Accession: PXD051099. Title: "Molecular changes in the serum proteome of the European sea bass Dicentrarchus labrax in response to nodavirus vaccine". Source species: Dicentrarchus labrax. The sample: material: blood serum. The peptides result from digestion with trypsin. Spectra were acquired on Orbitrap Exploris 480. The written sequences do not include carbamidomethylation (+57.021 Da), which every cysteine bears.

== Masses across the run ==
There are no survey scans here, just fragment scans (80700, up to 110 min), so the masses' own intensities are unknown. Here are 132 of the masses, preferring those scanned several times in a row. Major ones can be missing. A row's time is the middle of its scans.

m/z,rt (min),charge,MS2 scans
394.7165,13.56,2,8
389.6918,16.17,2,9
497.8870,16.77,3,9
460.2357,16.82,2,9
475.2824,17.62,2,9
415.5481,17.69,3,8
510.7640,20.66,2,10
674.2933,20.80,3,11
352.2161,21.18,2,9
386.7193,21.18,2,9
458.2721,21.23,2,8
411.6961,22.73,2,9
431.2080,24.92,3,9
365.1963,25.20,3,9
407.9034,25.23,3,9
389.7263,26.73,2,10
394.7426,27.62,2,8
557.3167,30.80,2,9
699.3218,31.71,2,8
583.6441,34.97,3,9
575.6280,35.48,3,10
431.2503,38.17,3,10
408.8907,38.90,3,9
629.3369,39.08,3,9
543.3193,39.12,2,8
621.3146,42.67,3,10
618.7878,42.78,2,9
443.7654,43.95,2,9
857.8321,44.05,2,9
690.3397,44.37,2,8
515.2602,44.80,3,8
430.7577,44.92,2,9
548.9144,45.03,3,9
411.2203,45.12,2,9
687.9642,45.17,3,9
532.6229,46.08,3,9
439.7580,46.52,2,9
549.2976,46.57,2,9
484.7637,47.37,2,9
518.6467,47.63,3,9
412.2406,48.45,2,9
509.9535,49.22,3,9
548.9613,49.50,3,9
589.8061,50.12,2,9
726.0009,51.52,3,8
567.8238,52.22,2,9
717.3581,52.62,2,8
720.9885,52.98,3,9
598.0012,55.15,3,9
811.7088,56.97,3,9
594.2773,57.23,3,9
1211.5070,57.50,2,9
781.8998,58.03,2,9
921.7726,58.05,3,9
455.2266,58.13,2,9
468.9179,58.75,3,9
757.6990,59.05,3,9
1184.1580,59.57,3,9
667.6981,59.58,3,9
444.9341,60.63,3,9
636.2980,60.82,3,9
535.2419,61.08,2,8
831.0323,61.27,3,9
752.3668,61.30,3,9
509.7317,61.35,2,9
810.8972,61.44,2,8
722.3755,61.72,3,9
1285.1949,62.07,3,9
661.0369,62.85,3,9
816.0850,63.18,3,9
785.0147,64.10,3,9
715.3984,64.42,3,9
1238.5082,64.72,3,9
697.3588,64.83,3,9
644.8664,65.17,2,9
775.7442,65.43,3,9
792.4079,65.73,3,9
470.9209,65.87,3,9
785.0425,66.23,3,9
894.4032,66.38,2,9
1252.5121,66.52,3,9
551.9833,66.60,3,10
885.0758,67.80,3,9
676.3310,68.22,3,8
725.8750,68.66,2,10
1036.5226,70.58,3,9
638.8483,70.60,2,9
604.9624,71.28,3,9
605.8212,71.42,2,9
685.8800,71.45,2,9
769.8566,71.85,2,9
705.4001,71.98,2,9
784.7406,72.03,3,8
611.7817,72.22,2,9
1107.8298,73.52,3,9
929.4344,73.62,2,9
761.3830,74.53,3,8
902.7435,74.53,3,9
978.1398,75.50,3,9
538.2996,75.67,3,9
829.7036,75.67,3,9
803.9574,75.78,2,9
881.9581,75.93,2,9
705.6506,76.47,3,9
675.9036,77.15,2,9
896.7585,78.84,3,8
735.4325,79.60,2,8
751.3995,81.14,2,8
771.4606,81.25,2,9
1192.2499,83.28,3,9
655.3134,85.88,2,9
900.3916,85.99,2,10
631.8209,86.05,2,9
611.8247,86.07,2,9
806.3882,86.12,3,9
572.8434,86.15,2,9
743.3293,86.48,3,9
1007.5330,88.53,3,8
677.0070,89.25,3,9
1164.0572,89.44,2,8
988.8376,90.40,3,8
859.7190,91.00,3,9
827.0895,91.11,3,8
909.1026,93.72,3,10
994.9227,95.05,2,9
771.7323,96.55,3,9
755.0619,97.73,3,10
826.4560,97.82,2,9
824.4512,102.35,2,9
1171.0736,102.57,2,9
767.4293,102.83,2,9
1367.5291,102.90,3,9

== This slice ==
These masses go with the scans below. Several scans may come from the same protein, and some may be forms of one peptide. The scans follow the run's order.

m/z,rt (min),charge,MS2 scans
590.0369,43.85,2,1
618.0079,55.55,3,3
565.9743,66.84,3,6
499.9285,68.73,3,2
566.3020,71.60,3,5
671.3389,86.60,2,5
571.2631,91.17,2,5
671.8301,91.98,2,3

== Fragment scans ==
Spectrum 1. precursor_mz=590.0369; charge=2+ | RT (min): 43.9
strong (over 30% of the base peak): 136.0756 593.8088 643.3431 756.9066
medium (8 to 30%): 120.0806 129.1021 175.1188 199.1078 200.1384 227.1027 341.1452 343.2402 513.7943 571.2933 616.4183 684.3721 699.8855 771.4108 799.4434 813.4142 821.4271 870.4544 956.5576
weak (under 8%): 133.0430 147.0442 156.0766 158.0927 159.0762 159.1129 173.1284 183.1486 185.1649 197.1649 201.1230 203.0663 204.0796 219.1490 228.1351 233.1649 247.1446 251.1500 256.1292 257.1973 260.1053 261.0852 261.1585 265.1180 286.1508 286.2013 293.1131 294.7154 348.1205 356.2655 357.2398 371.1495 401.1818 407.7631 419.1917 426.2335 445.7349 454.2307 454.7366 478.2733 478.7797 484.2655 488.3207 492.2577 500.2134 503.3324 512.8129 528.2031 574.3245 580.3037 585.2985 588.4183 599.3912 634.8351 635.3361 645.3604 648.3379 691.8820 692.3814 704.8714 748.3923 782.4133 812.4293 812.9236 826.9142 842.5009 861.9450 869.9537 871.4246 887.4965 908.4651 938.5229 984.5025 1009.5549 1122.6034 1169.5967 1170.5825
ID: unknown

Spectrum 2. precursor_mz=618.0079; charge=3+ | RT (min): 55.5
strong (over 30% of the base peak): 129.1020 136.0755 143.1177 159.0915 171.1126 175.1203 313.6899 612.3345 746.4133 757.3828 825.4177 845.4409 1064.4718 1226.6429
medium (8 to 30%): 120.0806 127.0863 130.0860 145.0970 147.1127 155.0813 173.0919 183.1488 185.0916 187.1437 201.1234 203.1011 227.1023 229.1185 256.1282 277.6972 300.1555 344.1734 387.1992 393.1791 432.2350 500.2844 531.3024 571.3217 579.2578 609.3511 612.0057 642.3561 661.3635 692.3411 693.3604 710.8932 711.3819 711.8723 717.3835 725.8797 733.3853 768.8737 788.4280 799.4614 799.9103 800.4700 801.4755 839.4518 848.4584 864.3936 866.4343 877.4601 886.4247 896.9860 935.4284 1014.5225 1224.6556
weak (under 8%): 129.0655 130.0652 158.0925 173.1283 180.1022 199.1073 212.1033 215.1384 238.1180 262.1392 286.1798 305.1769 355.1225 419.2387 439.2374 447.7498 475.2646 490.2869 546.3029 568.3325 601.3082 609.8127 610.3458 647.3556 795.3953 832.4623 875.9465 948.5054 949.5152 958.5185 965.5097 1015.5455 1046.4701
ID: RVVRDPNGIGAWVAWR 99%
Matched peaks: 175.12 = y1, 432.24 = y3, 531.30 = y4, 717.38 = y5, 788.43 = y6, 845.44 = y7, 958.52 = y8, 1015.55 = y9, 1226.64 = y11, 848.46 = y15^2, 313.69 = b5^2, 419.24 = b7^2, 447.75 = b8^2, 661.36 = b12^2, 710.89 = b13^2, 746.41 = b14^2, 839.45 = b15^2, 158.09 = y1-NH3, 344.17 = y2-NH3, 120.08 = b2-NH3^2, 609.35 = b5-NH3, 305.18 = b5-NH3^2, 877.46 = b8-NH3, 439.24 = b8-NH3^2, 612.01 = precursor-H2O^3, 612.33 = precursor-NH3^3, 159.09 = W immonium
Likely also present: AVEAGDIWMDK/2 at m/z 617.79, with 147.11 = y1, 171.11 = b2, 262.14 = y2, 300.16 = b3, 393.18 = y3, 579.26 = y4, 692.34 = y5, 864.39 = y7, 935.43 = y8, 1064.47 = y9

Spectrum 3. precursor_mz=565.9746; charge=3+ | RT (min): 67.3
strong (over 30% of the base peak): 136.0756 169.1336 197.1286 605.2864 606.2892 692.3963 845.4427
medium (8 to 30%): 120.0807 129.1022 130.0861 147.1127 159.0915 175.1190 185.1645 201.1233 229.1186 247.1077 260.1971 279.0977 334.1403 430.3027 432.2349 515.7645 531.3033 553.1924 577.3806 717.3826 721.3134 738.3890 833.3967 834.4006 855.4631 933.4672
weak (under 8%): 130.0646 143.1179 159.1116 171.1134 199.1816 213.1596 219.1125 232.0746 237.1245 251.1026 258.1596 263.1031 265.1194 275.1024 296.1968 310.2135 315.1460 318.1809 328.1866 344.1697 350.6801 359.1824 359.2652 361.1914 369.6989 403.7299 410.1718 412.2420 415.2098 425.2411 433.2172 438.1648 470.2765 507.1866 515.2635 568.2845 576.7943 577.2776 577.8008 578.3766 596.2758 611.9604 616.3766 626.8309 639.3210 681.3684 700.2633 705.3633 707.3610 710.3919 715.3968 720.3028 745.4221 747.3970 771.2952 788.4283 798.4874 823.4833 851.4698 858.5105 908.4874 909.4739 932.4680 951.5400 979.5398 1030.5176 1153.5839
Against scan 2, this peptide measures about 156.10 Da lighter. Shared peaks include scan 2's y1, y3, y4, y5, y6 and y7. Moved by the same mass, divided by the ion's charge: that scan's b8^2 to 369.70 (b7^2 here).
ID: VVRDPNGIGAWVAWR 99%
Matched peaks: 175.12 = y1, 432.23 = y3, 531.30 = y4, 717.38 = y5, 788.43 = y6, 845.44 = y7, 470.28 = b4, 681.37 = b6, 738.39 = b7, 369.70 = b7^2, 851.47 = b8, 908.49 = b9, 979.54 = b10, 344.17 = y2-NH3, 415.21 = y3-NH3, 350.68 = y5-NH3^2, 710.39 = a7, 823.48 = a8, 951.54 = a10, 159.09 = W immonium
Likely also present: VPVLDPM[Oxidation]WR/2 at m/z 564.80, with 197.13 = b2, 296.20 = b3, 605.29 = y4, 833.40 = y6, 932.47 = y7

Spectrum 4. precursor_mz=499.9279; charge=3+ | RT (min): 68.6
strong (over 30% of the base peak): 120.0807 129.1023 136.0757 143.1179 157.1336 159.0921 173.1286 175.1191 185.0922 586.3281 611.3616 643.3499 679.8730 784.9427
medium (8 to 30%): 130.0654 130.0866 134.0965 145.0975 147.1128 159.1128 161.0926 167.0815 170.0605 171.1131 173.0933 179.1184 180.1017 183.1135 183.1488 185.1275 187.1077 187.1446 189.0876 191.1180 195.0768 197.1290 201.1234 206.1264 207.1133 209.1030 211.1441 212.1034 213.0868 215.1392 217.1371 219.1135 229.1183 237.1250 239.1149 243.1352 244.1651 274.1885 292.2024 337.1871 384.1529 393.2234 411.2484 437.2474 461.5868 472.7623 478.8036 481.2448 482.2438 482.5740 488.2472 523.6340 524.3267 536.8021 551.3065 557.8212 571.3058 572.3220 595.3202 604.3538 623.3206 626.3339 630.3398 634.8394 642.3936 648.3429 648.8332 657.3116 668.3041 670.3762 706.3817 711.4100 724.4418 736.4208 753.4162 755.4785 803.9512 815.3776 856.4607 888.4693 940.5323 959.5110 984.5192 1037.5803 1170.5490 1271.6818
ID: DPNGIGAWVAWRR 99%
Matched peaks: 175.12 = y1, 437.25 = y6^2, 472.76 = y7^2, 557.82 = y9^2, 586.33 = y10^2, 643.35 = y11^2, 461.59 = y12^3, 213.09 = b2, 384.15 = b4, 571.31 = y4-NH3, 670.38 = y5-NH3, 856.46 = y6-NH3, 984.52 = y8-NH3, 634.84 = y11-NH3^2, 195.08 = b2-H2O, 185.09 = a2, 159.09 = W immonium

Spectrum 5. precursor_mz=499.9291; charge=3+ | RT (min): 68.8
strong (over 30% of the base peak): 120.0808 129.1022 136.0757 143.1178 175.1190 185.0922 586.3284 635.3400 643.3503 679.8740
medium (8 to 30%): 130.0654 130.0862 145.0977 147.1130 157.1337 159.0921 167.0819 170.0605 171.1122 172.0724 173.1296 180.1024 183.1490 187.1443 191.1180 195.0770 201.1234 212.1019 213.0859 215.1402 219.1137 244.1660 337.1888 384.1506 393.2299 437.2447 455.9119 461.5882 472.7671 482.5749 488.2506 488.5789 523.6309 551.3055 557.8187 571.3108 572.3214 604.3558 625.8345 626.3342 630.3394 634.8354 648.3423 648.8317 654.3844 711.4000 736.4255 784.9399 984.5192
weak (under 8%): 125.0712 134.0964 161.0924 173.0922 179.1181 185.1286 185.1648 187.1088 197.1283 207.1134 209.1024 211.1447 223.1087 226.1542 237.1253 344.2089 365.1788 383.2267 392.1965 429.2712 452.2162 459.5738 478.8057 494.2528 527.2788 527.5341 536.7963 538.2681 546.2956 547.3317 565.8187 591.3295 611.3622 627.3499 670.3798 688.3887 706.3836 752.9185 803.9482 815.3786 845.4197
The same precursor as scan 4 and at about the same time. The peaks in common include that scan's b4, y1, y6^2, y7^2, y9^2, y10^2, y11^2 and y12^3.
ID: DPNGIGAWVAWRR 99%
Matched peaks: 175.12 = y1, 344.21 = y5^2, 437.24 = y6^2, 472.77 = y7^2, 557.82 = y9^2, 586.33 = y10^2, 643.35 = y11^2, 461.59 = y12^3, 213.09 = b2, 384.15 = b4, 571.31 = y4-NH3, 670.38 = y5-NH3, 984.52 = y8-NH3, 634.84 = y11-NH3^2, 195.08 = b2-H2O, 185.09 = a2, 494.25 = precursor-NH3^3, 159.09 = W immonium, 635.34 = y11-NH3^2+i

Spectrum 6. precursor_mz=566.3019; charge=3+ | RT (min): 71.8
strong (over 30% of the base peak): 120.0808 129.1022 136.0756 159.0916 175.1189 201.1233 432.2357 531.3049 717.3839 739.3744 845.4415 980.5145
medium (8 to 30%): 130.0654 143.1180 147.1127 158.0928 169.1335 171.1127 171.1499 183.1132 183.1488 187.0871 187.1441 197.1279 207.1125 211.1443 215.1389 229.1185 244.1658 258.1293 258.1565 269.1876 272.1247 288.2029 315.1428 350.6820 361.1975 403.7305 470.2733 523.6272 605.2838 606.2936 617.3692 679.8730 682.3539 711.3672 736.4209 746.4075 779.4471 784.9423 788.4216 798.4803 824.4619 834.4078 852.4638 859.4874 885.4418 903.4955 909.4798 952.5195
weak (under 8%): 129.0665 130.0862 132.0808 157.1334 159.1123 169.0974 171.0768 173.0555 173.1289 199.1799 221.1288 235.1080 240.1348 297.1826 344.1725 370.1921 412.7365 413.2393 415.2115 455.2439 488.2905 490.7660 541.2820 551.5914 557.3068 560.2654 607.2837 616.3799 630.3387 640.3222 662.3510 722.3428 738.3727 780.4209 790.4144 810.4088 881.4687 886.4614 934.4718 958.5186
Relative to scan 3, the neutral mass is about 0.98 Da heavier. Shared peaks include that scan's b4, y1, y3, y4, y5, y6 and y7. Moved by the same mass, divided by the ion's charge: scan 3's b6 to 682.35, b7 to 739.37, b7^2 to 370.19, b8 to 852.46, b9 to 909.48.
ID: VVRDPN[Deamidated]GIGAWVAWR 90%
Matched peaks: 175.12 = y1, 361.20 = y2, 432.24 = y3, 531.30 = y4, 717.38 = y5, 788.42 = y6, 845.44 = y7, 958.52 = y8, 470.27 = b4, 682.35 = b6, 739.37 = b7, 370.19 = b7^2, 852.46 = b8, 909.48 = b9, 455.24 = b9^2, 980.51 = b10, 490.77 = b10^2, 158.09 = y1-NH3, 344.17 = y2-NH3, 415.21 = y3-NH3, 350.68 = y5-NH3^2, 790.41 = y14-H2O^2, 722.34 = b7-NH3, 171.15 = a2, 824.46 = a8, 952.52 = a10, 129.07 = int GA, 143.12 = int GI-CO, 171.11 = int GI, 173.06 = int N[Deamidated]G, 315.14 = int GAW, 159.09 = W immonium

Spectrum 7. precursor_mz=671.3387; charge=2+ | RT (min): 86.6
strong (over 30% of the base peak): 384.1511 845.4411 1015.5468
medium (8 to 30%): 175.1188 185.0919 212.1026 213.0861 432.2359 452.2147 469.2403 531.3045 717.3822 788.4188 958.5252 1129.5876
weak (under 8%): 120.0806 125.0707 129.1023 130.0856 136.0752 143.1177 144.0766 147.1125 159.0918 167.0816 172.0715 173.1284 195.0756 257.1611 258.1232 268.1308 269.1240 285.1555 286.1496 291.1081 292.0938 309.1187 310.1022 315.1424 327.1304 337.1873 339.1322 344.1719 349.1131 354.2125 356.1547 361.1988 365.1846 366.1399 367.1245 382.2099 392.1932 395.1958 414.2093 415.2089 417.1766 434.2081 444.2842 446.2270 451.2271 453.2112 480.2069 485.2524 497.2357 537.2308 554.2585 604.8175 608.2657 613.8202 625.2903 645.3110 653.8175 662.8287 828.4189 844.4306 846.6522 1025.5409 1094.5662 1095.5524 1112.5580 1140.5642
Against scan 4, the neutral mass is about 156.10 Da lighter. Recurring here: that scan's b2, b4 and y1.
ID: DPNGIGAWVAWR 99%
Matched peaks: 175.12 = y1, 361.20 = y2, 432.24 = y3, 531.30 = y4, 717.38 = y5, 788.42 = y6, 845.44 = y7, 958.53 = y8, 1015.55 = y9, 1129.59 = y10, 613.82 = y11^2, 213.09 = b2, 327.13 = b3, 384.15 = b4, 497.24 = b5, 554.26 = b6, 625.29 = b7, 344.17 = y2-NH3, 415.21 = y3-NH3, 828.42 = y7-NH3, 1112.56 = y10-NH3, 195.08 = b2-H2O, 309.12 = b3-H2O, 310.10 = b3-NH3, 366.14 = b4-H2O, 367.12 = b4-NH3, 480.21 = b5-NH3, 537.23 = b6-NH3, 608.27 = b7-NH3, 185.09 = a2, 356.15 = a4, 469.24 = a5, 662.83 = precursor-NH3^2, 144.08 = int NG-CO, 172.07 = int NG, 212.10 = int PN, 258.12 = int AW, 269.12 = int PNG, 285.16 = int NGI, 315.14 = int GAW, 382.21 = int PNGI, 159.09 = W immonium

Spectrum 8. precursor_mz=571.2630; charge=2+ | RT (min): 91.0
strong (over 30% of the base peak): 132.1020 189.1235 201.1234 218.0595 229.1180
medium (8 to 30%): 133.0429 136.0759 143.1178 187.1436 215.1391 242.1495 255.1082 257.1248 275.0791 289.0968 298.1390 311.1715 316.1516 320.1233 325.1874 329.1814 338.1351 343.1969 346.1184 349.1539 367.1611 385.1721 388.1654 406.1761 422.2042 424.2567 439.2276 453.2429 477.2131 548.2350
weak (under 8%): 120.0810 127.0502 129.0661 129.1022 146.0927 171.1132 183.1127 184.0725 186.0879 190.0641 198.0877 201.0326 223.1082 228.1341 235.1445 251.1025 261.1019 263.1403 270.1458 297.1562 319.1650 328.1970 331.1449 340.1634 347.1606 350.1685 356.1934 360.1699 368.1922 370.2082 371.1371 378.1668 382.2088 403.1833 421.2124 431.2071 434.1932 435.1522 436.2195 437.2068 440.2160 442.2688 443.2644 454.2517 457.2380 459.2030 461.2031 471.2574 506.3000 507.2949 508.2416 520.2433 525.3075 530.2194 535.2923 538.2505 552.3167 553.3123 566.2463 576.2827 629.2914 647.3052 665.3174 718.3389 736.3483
ID: DLSSYVAGCGL 99%
Matched peaks: 132.10 = y1, 189.12 = y2, 349.15 = y3, 406.18 = y4, 477.21 = y5, 576.28 = y6, 229.12 = b2, 316.15 = b3, 403.18 = b4, 566.25 = b5, 665.32 = b6, 736.35 = b7, 171.11 = y2-H2O, 331.14 = y3-H2O, 388.17 = y4-H2O, 298.14 = b3-H2O, 385.17 = b4-H2O, 548.24 = b5-H2O, 647.31 = b6-H2O, 718.34 = b7-H2O, 201.12 = a2, 538.25 = a5, 228.13 = int VAG, 275.08 = int GCG, 289.10 = int AGC, 320.12 = int SSY-H2O, 338.14 = int SSY, 346.12 = int AGCG, 350.17 = int SYV, 437.21 = int SSYV, 133.04 = C(cam) immonium, 136.08 = Y immonium

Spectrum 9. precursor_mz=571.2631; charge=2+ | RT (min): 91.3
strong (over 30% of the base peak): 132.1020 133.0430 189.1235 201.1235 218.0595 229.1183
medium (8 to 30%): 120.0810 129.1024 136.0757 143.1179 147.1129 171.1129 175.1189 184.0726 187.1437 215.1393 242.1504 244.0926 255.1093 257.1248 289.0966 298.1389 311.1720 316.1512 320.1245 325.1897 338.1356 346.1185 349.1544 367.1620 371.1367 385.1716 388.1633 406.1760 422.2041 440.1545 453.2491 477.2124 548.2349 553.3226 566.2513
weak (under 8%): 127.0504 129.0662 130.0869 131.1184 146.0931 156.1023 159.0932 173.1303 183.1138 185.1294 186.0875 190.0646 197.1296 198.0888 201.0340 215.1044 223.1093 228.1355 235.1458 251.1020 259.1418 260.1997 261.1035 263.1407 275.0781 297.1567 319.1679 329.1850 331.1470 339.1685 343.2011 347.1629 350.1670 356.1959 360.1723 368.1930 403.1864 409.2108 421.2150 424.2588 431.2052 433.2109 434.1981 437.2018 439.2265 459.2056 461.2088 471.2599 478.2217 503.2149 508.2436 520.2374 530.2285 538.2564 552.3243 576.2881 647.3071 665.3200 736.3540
The same precursor as scan 8 and at about the same time. The peaks in common include that scan's b6, b7, y1, y2, y3, y4, y5 and y6.
ID: DLSSYVAGCGL 99%
Matched peaks: 132.10 = y1, 189.12 = y2, 349.15 = y3, 406.18 = y4, 477.21 = y5, 576.29 = y6, 229.12 = b2, 316.15 = b3, 403.19 = b4, 566.25 = b5, 665.32 = b6, 736.35 = b7, 171.11 = y2-H2O, 331.15 = y3-H2O, 388.16 = y4-H2O, 298.14 = b3-H2O, 385.17 = b4-H2O, 548.23 = b5-H2O, 647.31 = b6-H2O, 201.12 = a2, 228.14 = int VAG, 289.10 = int AGC, 320.12 = int SSY-H2O, 338.14 = int SSY, 346.12 = int AGCG, 437.20 = int SSYV, 133.04 = C(cam) immonium, 136.08 = Y immonium

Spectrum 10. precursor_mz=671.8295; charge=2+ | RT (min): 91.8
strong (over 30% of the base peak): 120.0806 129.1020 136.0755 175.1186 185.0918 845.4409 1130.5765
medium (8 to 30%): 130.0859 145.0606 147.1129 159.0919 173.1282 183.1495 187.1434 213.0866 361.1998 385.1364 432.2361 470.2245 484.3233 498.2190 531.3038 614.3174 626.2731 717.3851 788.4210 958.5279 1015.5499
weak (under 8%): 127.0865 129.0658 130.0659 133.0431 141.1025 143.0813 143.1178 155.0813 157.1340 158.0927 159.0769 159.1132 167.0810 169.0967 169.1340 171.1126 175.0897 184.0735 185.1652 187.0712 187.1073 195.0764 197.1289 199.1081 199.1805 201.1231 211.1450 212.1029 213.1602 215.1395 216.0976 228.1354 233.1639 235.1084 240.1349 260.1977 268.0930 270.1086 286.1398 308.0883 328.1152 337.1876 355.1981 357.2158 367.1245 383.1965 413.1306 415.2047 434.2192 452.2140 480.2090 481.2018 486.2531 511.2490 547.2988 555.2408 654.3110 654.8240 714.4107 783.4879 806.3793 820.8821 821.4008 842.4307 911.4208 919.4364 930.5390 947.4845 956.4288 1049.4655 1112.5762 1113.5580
Relative to scan 7, this peptide measures about 0.98 Da heavier. Recurring here: that scan's y2, y3, y4, y5, y6, y7, y8 and y9. Moved by the same mass: that scan's b3 to 328.12, b4 to 385.14, b5 to 498.22, b6 to 555.24, b7 to 626.27.
ID: DPN[Deamidated]GIGAWVAWR 99%
Matched peaks: 175.12 = y1, 361.20 = y2, 432.24 = y3, 531.30 = y4, 717.39 = y5, 788.42 = y6, 845.44 = y7, 958.53 = y8, 1015.55 = y9, 1130.58 = y10, 614.32 = y11^2, 213.09 = b2, 328.12 = b3, 385.14 = b4, 498.22 = b5, 555.24 = b6, 626.27 = b7, 911.42 = b9, 158.09 = y1-NH3, 415.20 = y3-NH3, 1113.56 = y10-NH3, 195.08 = b2-H2O, 367.12 = b4-H2O, 480.21 = b5-H2O, 185.09 = a2, 470.22 = a5, 129.07 = int GA, 143.12 = int GI-CO, 171.11 = int GI, 228.14 = int GIG, 270.11 = int PN[Deamidated]G, 286.14 = int N[Deamidated]GI, 511.25 = int PN[Deamidated]GIGA, 159.09 = W immonium

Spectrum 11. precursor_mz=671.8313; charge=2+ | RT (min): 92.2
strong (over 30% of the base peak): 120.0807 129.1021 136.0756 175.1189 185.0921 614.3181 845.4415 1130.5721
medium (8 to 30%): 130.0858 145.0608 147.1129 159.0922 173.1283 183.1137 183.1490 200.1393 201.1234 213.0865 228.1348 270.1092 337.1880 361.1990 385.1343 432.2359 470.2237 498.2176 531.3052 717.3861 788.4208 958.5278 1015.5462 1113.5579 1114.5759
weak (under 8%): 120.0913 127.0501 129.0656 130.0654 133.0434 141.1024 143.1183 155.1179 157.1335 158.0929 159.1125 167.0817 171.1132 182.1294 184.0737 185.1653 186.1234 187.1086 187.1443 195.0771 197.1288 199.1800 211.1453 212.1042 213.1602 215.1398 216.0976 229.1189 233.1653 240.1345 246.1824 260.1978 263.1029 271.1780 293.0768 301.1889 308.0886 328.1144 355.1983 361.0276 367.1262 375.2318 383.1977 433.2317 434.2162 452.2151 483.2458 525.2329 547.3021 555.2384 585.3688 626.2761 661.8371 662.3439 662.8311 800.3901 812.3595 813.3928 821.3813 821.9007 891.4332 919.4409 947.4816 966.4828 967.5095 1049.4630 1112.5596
Same precursor as scan 10 and at about the same time. Recurring here: scan 10's y4, y5, y6, y7, y8, y9, y10 and y11^2.
ID: DPN[Deamidated]GIGAWVAWR 99%
Matched peaks: 175.12 = y1, 361.20 = y2, 432.24 = y3, 531.31 = y4, 717.39 = y5, 788.42 = y6, 845.44 = y7, 958.53 = y8, 1015.55 = y9, 1130.57 = y10, 614.32 = y11^2, 213.09 = b2, 328.11 = b3, 385.13 = b4, 498.22 = b5, 555.24 = b6, 626.28 = b7, 812.36 = b8, 158.09 = y1-NH3, 1113.56 = y10-NH3, 195.08 = b2-H2O, 367.13 = b4-H2O, 185.09 = a2, 470.22 = a5, 662.83 = precursor-H2O^2, 129.07 = int GA, 143.12 = int GI-CO, 171.11 = int GI, 228.13 = int GIG, 270.11 = int PN[Deamidated]G, 159.09 = W immonium

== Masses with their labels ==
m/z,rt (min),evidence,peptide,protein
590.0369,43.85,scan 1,unlabelled,-
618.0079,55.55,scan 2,RVVRDPNGIGAWVAWR,lysozyme (A0A7R6LUA0)
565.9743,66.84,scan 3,VVRDPNGIGAWVAWR,lysozyme (A0A7R6LUA0)
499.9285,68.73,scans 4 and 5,DPNGIGAWVAWRR,lysozyme (A0A7R6LUA0)
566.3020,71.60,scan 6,VVRDPN[Deamidated]GIGAWVAWR,lysozyme (A0A7R6LUA0)
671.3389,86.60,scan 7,DPNGIGAWVAWR,lysozyme (A0A7R6LUA0)
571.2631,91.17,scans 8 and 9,DLSSYVAGCGL,lysozyme (A0A7R6LUA0)
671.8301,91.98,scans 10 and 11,DPN[Deamidated]GIGAWVAWR,lysozyme (A0A7R6LUA0)

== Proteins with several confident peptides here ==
- Scans 2, 3, 4, 5, 6, 7, 8, 9, 10 and 11: 5 peptides of lysozyme (A0A7R6LUA0). These scans cover residues 111-127 and 133-143 of its 143 residues.